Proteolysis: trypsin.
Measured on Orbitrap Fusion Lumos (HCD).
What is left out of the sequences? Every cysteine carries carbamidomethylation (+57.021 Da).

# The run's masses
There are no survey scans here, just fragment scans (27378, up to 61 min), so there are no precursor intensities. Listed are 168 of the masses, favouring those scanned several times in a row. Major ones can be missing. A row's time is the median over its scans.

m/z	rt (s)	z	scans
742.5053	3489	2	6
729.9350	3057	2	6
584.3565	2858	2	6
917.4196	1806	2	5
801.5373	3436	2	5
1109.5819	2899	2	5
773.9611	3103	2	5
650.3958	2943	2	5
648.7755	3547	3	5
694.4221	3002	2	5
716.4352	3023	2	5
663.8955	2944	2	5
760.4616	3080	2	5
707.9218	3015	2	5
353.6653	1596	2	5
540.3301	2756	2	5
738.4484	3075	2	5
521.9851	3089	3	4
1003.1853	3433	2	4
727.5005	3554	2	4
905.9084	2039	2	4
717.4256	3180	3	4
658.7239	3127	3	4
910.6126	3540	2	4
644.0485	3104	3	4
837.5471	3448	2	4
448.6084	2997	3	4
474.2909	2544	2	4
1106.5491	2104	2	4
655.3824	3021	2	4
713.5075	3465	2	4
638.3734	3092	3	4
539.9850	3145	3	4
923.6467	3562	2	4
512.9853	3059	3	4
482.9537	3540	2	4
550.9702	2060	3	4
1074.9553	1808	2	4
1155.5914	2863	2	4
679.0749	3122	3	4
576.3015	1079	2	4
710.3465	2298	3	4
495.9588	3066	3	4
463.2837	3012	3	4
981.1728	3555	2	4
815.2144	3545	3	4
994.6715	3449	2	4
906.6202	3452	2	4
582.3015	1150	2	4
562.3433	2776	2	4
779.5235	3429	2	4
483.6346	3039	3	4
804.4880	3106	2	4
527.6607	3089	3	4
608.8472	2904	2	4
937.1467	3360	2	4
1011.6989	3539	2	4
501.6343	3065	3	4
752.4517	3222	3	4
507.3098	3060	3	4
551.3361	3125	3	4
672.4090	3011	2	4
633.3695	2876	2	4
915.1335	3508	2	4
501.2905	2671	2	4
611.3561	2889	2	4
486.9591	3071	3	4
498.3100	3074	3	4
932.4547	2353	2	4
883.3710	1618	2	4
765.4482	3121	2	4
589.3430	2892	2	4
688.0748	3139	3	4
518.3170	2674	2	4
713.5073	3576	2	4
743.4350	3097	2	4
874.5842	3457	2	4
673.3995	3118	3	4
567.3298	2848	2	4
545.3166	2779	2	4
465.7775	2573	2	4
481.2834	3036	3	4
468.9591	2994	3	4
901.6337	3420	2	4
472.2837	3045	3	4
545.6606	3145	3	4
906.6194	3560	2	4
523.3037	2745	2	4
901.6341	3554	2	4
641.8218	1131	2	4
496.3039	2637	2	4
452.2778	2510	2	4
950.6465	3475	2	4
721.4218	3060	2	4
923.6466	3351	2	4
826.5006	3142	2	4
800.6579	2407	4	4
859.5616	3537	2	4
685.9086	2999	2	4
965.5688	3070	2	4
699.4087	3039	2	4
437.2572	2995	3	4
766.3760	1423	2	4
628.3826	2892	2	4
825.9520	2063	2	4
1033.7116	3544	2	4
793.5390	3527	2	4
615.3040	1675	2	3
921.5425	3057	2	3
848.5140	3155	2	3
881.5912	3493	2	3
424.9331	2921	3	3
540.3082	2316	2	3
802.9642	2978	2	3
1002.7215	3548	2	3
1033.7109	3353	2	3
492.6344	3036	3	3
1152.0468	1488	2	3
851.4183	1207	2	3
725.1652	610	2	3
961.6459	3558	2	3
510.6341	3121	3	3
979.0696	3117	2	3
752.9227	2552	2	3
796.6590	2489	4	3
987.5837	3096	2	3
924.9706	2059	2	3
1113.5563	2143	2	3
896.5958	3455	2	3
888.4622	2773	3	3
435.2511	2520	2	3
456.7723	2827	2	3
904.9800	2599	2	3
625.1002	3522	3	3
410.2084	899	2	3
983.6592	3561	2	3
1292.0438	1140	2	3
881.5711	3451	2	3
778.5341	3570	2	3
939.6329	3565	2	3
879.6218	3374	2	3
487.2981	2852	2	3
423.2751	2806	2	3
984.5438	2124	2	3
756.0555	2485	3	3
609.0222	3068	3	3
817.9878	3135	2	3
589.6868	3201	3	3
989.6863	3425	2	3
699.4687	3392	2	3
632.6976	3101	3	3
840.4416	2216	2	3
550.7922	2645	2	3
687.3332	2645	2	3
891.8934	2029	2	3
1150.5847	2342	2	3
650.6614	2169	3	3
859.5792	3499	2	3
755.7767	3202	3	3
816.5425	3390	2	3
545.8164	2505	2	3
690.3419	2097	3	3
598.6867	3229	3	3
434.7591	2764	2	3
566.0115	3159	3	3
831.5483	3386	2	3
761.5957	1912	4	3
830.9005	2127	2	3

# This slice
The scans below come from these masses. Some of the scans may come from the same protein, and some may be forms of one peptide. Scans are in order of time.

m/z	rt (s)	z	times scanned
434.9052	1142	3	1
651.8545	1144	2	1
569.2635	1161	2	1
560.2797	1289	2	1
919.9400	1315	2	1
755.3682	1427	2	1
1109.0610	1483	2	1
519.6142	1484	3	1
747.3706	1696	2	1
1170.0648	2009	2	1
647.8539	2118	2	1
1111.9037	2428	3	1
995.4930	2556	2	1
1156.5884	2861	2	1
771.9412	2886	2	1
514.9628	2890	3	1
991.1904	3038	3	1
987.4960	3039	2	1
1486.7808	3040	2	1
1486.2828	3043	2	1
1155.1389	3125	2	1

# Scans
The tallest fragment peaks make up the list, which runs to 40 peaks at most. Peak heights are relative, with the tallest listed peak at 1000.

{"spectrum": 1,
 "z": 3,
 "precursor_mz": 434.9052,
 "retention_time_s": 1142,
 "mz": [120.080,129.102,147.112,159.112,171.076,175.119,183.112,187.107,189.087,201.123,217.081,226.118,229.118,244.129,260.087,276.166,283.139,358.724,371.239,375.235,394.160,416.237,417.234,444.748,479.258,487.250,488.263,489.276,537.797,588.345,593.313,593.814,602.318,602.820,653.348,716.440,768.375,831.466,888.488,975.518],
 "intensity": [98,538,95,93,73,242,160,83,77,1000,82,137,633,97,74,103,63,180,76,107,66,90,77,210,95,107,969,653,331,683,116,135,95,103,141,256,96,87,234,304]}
Identified fragments: 175.119 is y1, 276.166 is y2, 375.235 is y3, 489.276 is y4, 588.345 is y5, 716.440 is y6, 358.724 is y6++, 831.466 is y7, 416.237 is y7++, 888.488 is y8, 444.748 is y8++, 975.518 is y9, 488.263 is y9++, 537.797 is y10++, 602.318 is y11++, 229.118 is b2, 479.258 is y9-H2O++, 593.313 is y11-H2O++, 201.123 is a2, 159.112 is internal-VS-CO, 187.107 is internal-VS, 244.129 is internal-DK, 260.087 is internal-SGD, 593.814 is y11-H2O++ 13C, 602.820 is y11++ 13C
Top candidate: VEVSGDKVNVTR
ID confidence: 0.99

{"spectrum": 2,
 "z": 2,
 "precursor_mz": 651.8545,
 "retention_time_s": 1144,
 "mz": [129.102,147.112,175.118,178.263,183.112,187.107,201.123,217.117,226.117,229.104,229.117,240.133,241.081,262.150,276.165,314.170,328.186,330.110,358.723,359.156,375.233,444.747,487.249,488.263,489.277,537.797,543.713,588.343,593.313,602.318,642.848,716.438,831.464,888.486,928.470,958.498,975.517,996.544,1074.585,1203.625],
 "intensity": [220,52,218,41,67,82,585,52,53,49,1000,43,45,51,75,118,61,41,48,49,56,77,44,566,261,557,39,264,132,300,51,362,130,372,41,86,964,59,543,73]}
Same neutral mass as scan 1, at another charge and at about the same time. Shared peaks include that scan's y6++, y7, y8, y8++, y9, y9++, y10++ and y11++.
Identified fragments: 175.118 is y1, 276.165 is y2, 375.233 is y3, 489.277 is y4, 588.343 is y5, 716.438 is y6, 358.723 is y6++, 831.464 is y7, 888.486 is y8, 444.747 is y8++, 975.517 is y9, 488.263 is y9++, 1074.585 is y10, 537.797 is y10++, 1203.625 is y11, 602.318 is y11++, 229.117 is b2, 328.186 is b3, 928.470 is b9, 958.498 is y9-NH3, 593.313 is y11-H2O++, 201.123 is a2, 642.848 is parent-H2O++, 187.107 is internal-VS, 359.156 is internal-VSGD
Top candidate: VEVSGDKVNVTR
ID confidence: 0.99

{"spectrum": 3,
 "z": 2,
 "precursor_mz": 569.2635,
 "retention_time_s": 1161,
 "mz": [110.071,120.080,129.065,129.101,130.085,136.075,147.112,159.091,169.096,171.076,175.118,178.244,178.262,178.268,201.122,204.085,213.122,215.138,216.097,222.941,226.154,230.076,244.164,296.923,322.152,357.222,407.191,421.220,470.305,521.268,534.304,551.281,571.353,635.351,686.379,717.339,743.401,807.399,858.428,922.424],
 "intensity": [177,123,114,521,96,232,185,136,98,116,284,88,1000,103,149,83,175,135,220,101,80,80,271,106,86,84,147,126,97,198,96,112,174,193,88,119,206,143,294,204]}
Identified fragments: 175.118 is y1, 322.152 is y2, 421.220 is y3, 534.304 is y4, 635.351 is y5, 807.399 is y7, 922.424 is y8, 216.097 is b2, 357.222 is y3-CH4SO, 470.305 is y4-CH4SO, 571.353 is y5-CH4SO, 686.379 is y6-CH4SO, 743.401 is y7-CH4SO, 858.428 is y8-CH4SO
Top candidate: TNDGDTLVM[+15.9949]R
ID confidence: 0.99

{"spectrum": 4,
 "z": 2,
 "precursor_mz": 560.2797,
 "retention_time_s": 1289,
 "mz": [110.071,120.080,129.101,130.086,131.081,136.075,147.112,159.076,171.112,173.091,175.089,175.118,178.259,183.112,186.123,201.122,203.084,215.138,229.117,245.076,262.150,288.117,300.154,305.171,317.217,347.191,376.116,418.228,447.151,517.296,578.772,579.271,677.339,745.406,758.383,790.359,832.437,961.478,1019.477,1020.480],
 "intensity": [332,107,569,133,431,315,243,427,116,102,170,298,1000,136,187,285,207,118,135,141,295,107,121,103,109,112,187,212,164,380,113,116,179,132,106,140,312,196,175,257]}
Identified fragments: 147.112 is y1, 347.191 is y3, 418.228 is y4, 517.296 is y5, 745.406 is y7, 832.437 is y8, 961.478 is y9, 159.076 is b2, 288.117 is b3, 129.101 is y1-H2O, 130.086 is y1-NH3, 131.081 is a2
Top candidate: SAESDIVAAEK
ID confidence: 0.99

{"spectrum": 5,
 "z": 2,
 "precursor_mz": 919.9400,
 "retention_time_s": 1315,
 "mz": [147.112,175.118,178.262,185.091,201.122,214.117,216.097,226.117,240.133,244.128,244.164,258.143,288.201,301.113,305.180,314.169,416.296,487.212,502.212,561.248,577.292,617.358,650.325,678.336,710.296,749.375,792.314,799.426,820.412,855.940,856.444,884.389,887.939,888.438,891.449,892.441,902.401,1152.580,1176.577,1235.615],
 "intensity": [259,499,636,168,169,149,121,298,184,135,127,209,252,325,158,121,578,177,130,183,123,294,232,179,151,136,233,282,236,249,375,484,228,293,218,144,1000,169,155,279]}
Identified fragments: 147.112 is y1, 305.180 is y3, 577.292 is y6, 678.336 is y7, 749.375 is y8, 820.412 is y9, 891.449 is y10, 1176.577 is y13, 185.091 is b2-H2O, 487.212 is b5-H2O
Top candidate: TTSNTSADGLAAATNSATGK
ID confidence: 0.90

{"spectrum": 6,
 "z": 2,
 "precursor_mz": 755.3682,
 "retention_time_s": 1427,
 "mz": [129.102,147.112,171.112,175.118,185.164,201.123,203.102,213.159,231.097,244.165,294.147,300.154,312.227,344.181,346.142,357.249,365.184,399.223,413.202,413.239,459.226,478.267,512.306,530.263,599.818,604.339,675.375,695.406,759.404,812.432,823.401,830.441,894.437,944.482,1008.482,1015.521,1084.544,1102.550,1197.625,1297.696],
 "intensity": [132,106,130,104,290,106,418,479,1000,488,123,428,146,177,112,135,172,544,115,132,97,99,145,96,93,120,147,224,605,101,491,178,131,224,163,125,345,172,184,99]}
Identified fragments: 147.112 is y1, 294.147 is y2, 365.184 is y3, 478.267 is y4, 823.401 is y7, 894.437 is y8, 1008.482 is y9, 231.097 is b2, 344.181 is b3, 129.102 is y1-H2O, 759.404 is y7-CH4SO, 830.441 is y8-CH4SO, 944.482 is y9-CH4SO, 1015.521 is y10-CH4SO, 1102.550 is y11-CH4SO, 413.202 is b4-H2O, 203.102 is a2, 346.142 is internal-PTM[+15.9949], 459.226 is internal-PTM[+15.9949]I, 530.263 is internal-PTM[+15.9949]IA
Top candidate: TELSANAPTM[+15.9949]IAM[+15.9949]K
ID confidence: 0.99

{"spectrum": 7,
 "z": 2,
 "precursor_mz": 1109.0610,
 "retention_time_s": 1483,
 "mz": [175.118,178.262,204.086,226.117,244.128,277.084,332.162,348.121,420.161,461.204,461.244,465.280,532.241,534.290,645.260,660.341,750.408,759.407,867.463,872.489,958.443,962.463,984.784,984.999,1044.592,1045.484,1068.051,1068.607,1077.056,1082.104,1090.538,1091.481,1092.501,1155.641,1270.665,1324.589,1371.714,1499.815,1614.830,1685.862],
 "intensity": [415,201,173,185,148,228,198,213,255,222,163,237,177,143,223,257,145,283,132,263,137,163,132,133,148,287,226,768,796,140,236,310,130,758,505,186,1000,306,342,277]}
Identified fragments: 175.118 is y1, 461.244 is y5, 660.341 is y7, 759.407 is y8, 872.489 is y9, 1068.607 is y11, 1155.641 is y12, 1270.665 is y13, 1371.714 is y14, 1499.815 is y15, 750.408 is y15++, 1614.830 is y16, 332.162 is b3, 461.204 is b4, 532.241 is b5, 1077.056 is parent-CH4SO++, 244.128 is internal-DK, 277.084 is internal-M[+15.9949]E, 348.121 is internal-M[+15.9949]EA
Top candidate: AIM[+15.9949]EAADKTDSPVIVQASAGAR
ID confidence: 0.99

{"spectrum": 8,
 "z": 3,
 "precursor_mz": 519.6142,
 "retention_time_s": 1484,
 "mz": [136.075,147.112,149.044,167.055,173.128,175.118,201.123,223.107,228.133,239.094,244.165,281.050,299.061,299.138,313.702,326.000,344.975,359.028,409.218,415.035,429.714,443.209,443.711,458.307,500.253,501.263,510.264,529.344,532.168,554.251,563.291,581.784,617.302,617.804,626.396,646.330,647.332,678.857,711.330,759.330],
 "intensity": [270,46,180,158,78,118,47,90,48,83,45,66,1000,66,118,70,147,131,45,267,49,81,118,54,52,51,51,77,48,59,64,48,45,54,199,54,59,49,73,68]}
Identified fragments: 175.118 is y1, 458.307 is y4, 529.344 is y5, 626.396 is y6, 313.702 is y6++, 759.330 is b7
Top candidate: KVPM[+15.9949]GDDVAPAVIAR as its M+2 isotope
ID confidence: 0.60

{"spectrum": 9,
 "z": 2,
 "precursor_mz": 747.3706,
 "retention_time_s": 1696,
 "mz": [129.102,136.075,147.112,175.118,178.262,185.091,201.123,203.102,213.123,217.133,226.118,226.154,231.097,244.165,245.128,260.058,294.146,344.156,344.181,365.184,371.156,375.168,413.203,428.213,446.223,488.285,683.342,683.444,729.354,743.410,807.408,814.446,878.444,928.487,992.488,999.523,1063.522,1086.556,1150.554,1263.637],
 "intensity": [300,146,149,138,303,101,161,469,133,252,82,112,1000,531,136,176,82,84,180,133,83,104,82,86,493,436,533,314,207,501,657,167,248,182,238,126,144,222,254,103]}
Relative to scan 6, the neutral mass is about 16.00 Da lighter. The peaks in common include scan 6's b2, b3, y1, y2 and y3. Moved by the same mass: that scan's y7 to 807.408, y8 to 878.444, y9 to 992.488.
Identified fragments: 147.112 is y1, 294.146 is y2, 365.184 is y3, 807.408 is y7, 878.444 is y8, 992.488 is y9, 1063.522 is y10, 1150.554 is y11, 1263.637 is y12, 231.097 is b2, 344.181 is b3, 129.102 is y1-H2O, 743.410 is y7-CH4SO, 814.446 is y8-CH4SO, 928.487 is y9-CH4SO, 999.523 is y10-CH4SO, 1086.556 is y11-CH4SO, 413.203 is b4-H2O, 203.102 is a2, 344.156 is internal-SANA
Top candidate: TELSANAPTMIAM[+15.9949]K
ID confidence: 0.99

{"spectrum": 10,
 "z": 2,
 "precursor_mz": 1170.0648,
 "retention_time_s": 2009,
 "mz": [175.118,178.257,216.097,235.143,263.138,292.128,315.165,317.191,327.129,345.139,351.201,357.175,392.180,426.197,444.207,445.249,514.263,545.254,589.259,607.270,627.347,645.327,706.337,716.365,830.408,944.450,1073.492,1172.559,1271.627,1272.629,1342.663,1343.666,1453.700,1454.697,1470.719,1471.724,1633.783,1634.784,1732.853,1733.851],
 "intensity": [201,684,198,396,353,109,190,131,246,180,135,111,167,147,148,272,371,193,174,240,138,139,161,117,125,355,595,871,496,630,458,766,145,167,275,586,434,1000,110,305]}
Identified fragments: 175.118 is y1, 317.191 is y3, 445.249 is y4, 645.327 is y6, 716.365 is y7, 830.408 is y8, 944.450 is y9, 1073.492 is y10, 1172.559 is y11, 1271.627 is y12, 1342.663 is y13, 1470.719 is y14, 1633.783 is y15, 1732.853 is y16, 263.138 is b2, 392.180 is b3, 607.270 is b5, 706.337 is b6, 1453.700 is y14-NH3, 589.259 is b5-H2O, 235.143 is a2, 216.097 is internal-SQ, 292.128 is internal-YQ, 315.165 is internal-SQV, 327.129 is internal-ESQ-H2O, 345.139 is internal-ESQ, 444.207 is internal-VESQ, 1272.629 is y12 13C, 1454.697 is y14-NH3 13C
Top candidate: YVESQVYQAVVENNAAEQAAR
ID confidence: 0.99

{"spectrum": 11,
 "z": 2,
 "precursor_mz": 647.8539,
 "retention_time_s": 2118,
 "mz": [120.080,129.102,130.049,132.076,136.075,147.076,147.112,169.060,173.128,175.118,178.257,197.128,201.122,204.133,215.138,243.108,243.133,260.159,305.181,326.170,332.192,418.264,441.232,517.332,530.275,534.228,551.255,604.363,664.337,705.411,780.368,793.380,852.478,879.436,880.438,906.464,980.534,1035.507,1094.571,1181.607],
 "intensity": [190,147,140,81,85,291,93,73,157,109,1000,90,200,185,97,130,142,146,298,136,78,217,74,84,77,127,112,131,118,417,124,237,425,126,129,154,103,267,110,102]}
Identified fragments: 147.112 is y1, 204.133 is y2, 305.181 is y3, 418.264 is y4, 517.332 is y5, 604.363 is y6, 705.411 is y7, 852.478 is y8, 980.534 is y9, 1094.571 is y10, 1181.607 is y11, 201.122 is b2, 129.102 is y1-H2O, 173.128 is a2, 120.080 is immonium F
Top candidate: LSNQFTSVLTGK
ID confidence: 0.99

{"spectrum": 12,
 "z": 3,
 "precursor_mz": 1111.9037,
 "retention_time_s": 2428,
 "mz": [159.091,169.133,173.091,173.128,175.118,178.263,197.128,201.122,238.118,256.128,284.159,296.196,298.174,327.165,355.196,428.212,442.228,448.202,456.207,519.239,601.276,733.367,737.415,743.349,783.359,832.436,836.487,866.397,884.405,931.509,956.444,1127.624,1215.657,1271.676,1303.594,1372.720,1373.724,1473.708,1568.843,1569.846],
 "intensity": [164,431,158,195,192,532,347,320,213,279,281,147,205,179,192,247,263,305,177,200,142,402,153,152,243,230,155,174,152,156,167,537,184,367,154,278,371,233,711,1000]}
Identified fragments: none
Top candidate: not identified

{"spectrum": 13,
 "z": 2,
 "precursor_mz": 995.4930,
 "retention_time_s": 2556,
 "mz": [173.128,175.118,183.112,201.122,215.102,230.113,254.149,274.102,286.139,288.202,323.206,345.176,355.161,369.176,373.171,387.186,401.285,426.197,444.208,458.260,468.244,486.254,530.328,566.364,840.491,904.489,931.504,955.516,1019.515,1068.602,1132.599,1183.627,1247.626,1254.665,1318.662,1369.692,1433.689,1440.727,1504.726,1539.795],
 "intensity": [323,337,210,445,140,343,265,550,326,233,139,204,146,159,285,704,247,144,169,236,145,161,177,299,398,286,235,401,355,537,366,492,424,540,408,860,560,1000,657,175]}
Identified fragments: 175.118 is y1, 288.202 is y2, 401.285 is y3, 530.328 is y4, 904.489 is y7, 1019.515 is y8, 1132.599 is y9, 1247.626 is y10, 1318.662 is y11, 1433.689 is y12, 1504.726 is y13, 201.122 is b2, 387.186 is b4, 486.254 is b5, 840.491 is y7-CH4SO, 955.516 is y8-CH4SO, 1068.602 is y9-CH4SO, 1183.627 is y10-CH4SO, 1254.665 is y11-CH4SO, 1369.692 is y12-CH4SO, 1440.727 is y13-CH4SO, 1539.795 is y14-CH4SO, 183.112 is b2-H2O, 254.149 is b3-H2O, 369.176 is b4-H2O, 468.244 is b5-H2O, 173.128 is a2, 458.260 is a5, 215.102 is internal-DV, 274.102 is internal-SAD, 286.139 is internal-ADV, 373.171 is internal-SADV
Top candidate: LSADVADADLDNM[+15.9949]LEILR
ID confidence: 0.99

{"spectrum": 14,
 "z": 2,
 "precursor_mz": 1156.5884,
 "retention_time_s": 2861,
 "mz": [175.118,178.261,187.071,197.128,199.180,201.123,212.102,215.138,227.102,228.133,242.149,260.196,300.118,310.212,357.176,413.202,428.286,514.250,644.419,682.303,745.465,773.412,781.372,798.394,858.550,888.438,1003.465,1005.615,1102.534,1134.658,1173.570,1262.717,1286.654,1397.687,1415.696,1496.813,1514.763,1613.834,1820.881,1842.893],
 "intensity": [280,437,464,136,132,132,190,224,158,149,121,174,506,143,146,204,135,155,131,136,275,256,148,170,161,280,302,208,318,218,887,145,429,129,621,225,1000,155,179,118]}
Identified fragments: 175.118 is y1, 773.412 is y6, 888.438 is y7, 1003.465 is y8, 1102.534 is y9, 1173.570 is y10, 1286.654 is y11, 1415.696 is y12, 1514.763 is y13, 1613.834 is y14, 1842.893 is y16, 228.133 is b3, 357.176 is b4, 798.394 is b8, 1397.687 is y12-H2O, 682.303 is b7-NH3, 781.372 is b8-NH3
Top candidate: AGVELDNVVEIAVDDEEIVQR
ID confidence: 0.99

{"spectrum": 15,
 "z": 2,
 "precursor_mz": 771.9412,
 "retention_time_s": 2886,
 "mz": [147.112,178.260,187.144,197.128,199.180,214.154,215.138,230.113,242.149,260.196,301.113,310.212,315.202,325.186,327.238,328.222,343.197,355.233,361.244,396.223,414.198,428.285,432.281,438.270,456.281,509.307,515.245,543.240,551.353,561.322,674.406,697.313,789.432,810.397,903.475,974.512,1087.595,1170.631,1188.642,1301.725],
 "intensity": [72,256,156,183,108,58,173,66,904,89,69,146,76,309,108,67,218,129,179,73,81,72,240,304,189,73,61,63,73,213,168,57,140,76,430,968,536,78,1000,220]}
Identified fragments: 147.112 is y1, 260.196 is y2, 361.244 is y3, 432.281 is y4, 561.322 is y5, 674.406 is y6, 789.432 is y7, 903.475 is y8, 974.512 is y9, 1087.595 is y10, 1188.642 is y11, 1301.725 is y12, 242.149 is b3, 355.233 is b4, 456.281 is b5, 1170.631 is y11-H2O, 438.270 is b5-H2O, 551.353 is b6-H2O, 214.154 is a3, 327.238 is a4, 428.285 is a5, 187.144 is internal-IT-CO, 197.128 is internal-IT-H2O, 215.138 is internal-IT, 301.113 is internal-AND, 310.212 is internal-IIT-H2O, 328.222 is internal-IIT, 414.198 is internal-LAND
Top candidate: GAIITLANDIEATLK
ID confidence: 0.99

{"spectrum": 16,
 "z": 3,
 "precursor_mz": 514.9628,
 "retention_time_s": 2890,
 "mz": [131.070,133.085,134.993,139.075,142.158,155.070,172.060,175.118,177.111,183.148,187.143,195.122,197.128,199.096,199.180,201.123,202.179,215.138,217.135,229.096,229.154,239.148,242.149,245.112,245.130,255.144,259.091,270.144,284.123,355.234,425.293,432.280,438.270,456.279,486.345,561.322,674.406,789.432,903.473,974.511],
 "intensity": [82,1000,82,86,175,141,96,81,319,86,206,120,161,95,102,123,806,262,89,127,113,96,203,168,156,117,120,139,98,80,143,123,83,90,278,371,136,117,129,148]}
Same neutral mass as scan 15, in a different charge state and at about the same time. Shared peaks include that scan's b4, b5, y4, y5, y6, y7, y8 and y9.
Identified fragments: 432.280 is y4, 561.322 is y5, 674.406 is y6, 789.432 is y7, 903.473 is y8, 974.511 is y9, 242.149 is b3, 355.234 is b4, 456.279 is b5, 438.270 is b5-H2O
Top candidate: GAIITLANDIEATLK
ID confidence: 0.99

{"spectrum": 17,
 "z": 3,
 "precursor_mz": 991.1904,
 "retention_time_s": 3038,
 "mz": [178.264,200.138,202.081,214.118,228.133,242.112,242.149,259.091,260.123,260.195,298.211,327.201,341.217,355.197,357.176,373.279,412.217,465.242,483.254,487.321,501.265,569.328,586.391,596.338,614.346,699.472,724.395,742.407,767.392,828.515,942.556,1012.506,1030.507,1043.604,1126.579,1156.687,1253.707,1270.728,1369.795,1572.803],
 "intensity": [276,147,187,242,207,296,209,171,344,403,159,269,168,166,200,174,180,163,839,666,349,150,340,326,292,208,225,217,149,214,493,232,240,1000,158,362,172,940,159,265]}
Identified fragments: 260.195 is y2, 373.279 is y3, 487.321 is y4, 586.391 is y5, 699.472 is y6, 828.515 is y7, 942.556 is y8, 1043.604 is y9, 1156.687 is y10, 1270.728 is y11, 1369.795 is y12, 260.123 is b3, 501.265 is b6, 614.346 is b7, 742.407 is b8, 1030.507 is b11, 1253.707 is y11-NH3, 242.112 is b3-H2O, 355.197 is b4-H2O, 412.217 is b5-H2O, 483.254 is b6-H2O, 596.338 is b7-H2O, 724.395 is b8-H2O, 1012.506 is b11-H2O, 200.138 is internal-NL-CO, 202.081 is internal-SN, 214.118 is internal-NV, 228.133 is internal-NL, 242.149 is internal-IQ, 259.091 is internal-EE, 327.201 is internal-VNL, 341.217 is internal-NLI, 357.176 is internal-NEL
Top candidate: TGTLGAIQSNSLEESNVNLTNELVNLIK
ID confidence: 0.99

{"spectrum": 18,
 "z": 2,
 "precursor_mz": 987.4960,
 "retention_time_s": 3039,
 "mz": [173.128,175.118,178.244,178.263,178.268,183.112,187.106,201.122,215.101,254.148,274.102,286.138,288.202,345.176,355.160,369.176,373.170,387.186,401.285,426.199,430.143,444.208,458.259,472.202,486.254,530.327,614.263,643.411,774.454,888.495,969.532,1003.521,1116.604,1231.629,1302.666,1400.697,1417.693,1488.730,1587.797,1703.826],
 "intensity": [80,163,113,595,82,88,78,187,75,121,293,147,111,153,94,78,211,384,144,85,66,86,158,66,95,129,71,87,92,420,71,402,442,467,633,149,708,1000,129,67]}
Compared with scan 13, this peptide measures about 15.99 Da lighter. The peaks in common include scan 13's b2, b4, b5, y1, y2, y3 and y4. Shifted by that mass: that scan's y7 to 888.495, y8 to 1003.521, y9 to 1116.604, y10 to 1231.629, y11 to 1302.666.
Identified fragments: 175.118 is y1, 288.202 is y2, 401.285 is y3, 530.327 is y4, 643.411 is y5, 774.454 is y6, 888.495 is y7, 1003.521 is y8, 1116.604 is y9, 1231.629 is y10, 1302.666 is y11, 1417.693 is y12, 1488.730 is y13, 1587.797 is y14, 201.122 is b2, 387.186 is b4, 486.254 is b5, 183.112 is b2-H2O, 254.148 is b3-H2O, 369.176 is b4-H2O, 173.128 is a2, 458.259 is a5, 187.106 is internal-DV-CO, 215.101 is internal-DV, 274.102 is internal-SAD, 286.138 is internal-ADV, 373.170 is internal-SADV
Top candidate: LSADVADADLDNMLEILR
ID confidence: 0.99

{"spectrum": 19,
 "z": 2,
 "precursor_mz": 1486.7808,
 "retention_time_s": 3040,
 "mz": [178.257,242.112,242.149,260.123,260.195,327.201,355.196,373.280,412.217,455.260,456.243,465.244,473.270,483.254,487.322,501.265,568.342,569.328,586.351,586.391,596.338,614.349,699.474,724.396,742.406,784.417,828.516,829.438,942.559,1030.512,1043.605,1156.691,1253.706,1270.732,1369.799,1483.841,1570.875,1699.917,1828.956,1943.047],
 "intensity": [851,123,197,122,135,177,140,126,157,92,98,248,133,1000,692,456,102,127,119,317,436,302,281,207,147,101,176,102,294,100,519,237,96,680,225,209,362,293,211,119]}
Identified fragments: 260.195 is y2, 373.280 is y3, 487.322 is y4, 586.391 is y5, 699.474 is y6, 828.516 is y7, 942.559 is y8, 1043.605 is y9, 1156.691 is y10, 1270.732 is y11, 1369.799 is y12, 1483.841 is y13, 1570.875 is y14, 1699.917 is y15, 1828.956 is y16, 260.123 is b3, 501.265 is b6, 614.349 is b7, 742.406 is b8, 829.438 is b9, 1030.512 is b11, 1253.706 is y11-NH3, 242.112 is b3-H2O, 355.196 is b4-H2O, 412.217 is b5-H2O, 483.254 is b6-H2O, 596.338 is b7-H2O, 724.396 is b8-H2O, 473.270 is a6, 586.351 is a7, 242.149 is internal-IQ, 327.201 is internal-VNL, 456.243 is internal-NELV
Top candidate: TGTLGAIQSNSLEESNVNLTNELVNLIK as its M+1 isotope
ID confidence: 0.98

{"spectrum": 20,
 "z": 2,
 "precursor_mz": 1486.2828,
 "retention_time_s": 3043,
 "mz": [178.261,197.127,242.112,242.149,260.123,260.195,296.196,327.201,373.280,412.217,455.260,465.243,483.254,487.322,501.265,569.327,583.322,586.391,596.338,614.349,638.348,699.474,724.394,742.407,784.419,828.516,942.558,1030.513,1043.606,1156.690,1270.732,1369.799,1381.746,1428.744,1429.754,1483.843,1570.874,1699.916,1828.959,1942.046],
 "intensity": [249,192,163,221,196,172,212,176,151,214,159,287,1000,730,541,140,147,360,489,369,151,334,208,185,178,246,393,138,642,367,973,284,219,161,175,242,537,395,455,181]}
The same neutral mass as scan 17, at another charge and at about the same time. Recurring here: scan 17's y5, y6, y7, y8, y9, y10, y11 and y12.
Identified fragments: 260.195 is y2, 373.280 is y3, 487.322 is y4, 586.391 is y5, 699.474 is y6, 828.516 is y7, 942.558 is y8, 1043.606 is y9, 1156.690 is y10, 1270.732 is y11, 1369.799 is y12, 1483.843 is y13, 1570.874 is y14, 1699.916 is y15, 1828.959 is y16, 1942.046 is y17, 260.123 is b3, 501.265 is b6, 614.349 is b7, 742.407 is b8, 1030.513 is b11, 242.112 is b3-H2O, 412.217 is b5-H2O, 483.254 is b6-H2O, 596.338 is b7-H2O, 724.394 is b8-H2O, 242.149 is internal-IQ, 327.201 is internal-VNL
Top candidate: TGTLGAIQSNSLEESNVNLTNELVNLIK
ID confidence: 0.99

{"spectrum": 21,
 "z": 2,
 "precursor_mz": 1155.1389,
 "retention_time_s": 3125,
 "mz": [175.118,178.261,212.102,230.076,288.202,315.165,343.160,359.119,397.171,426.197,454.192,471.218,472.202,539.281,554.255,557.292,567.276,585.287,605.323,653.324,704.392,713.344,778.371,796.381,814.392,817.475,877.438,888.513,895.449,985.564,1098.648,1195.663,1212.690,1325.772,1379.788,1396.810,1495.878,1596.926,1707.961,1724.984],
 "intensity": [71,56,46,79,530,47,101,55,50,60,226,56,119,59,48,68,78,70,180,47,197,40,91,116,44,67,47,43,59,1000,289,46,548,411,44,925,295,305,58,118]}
Identified fragments: 175.118 is y1, 288.202 is y2, 605.323 is y5, 704.392 is y6, 817.475 is y7, 888.513 is y8, 985.564 is y9, 1098.648 is y10, 1212.690 is y11, 1325.772 is y12, 1396.810 is y13, 1495.878 is y14, 1596.926 is y15, 1724.984 is y16, 472.202 is b5, 585.287 is b6, 713.344 is b7, 814.392 is b8, 1195.663 is y11-NH3, 1379.788 is y13-NH3, 1707.961 is y16-NH3, 397.171 is b4-H2O, 454.192 is b5-H2O, 567.276 is b6-H2O, 796.381 is b8-H2O, 895.449 is b9-H2O, 557.292 is a6, 230.076 is internal-DGG, 343.160 is internal-IDGG
Top candidate: EIDGGLQTVALNLPAIVTTDLR
ID confidence: 0.99

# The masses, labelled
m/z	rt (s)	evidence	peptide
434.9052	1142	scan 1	VEVSGDKVNVTR
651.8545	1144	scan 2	VEVSGDKVNVTR
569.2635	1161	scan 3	TNDGDTLVM[+15.9949]R
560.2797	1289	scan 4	SAESDIVAAEK
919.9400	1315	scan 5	TTSNTSADGLAAATNSATGK
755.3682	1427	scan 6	TELSANAPTM[+15.9949]IAM[+15.9949]K
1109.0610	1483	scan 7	AIM[+15.9949]EAADKTDSPVIVQASAGAR
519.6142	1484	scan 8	KVPM[+15.9949]GDDVAPAVIAR as its M+2 isotope (uncertain)
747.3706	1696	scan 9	TELSANAPTMIAM[+15.9949]K
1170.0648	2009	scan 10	YVESQVYQAVVENNAAEQAAR
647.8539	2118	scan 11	LSNQFTSVLTGK
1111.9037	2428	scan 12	unknown
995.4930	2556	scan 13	LSADVADADLDNM[+15.9949]LEILR
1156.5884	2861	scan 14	AGVELDNVVEIAVDDEEIVQR
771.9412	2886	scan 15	GAIITLANDIEATLK
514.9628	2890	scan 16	GAIITLANDIEATLK
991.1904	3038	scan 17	TGTLGAIQSNSLEESNVNLTNELVNLIK
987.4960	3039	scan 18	LSADVADADLDNMLEILR
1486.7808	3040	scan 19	TGTLGAIQSNSLEESNVNLTNELVNLIK as its M+1 isotope
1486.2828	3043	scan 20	TGTLGAIQSNSLEESNVNLTNELVNLIK
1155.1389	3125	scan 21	EIDGGLQTVALNLPAIVTTDLR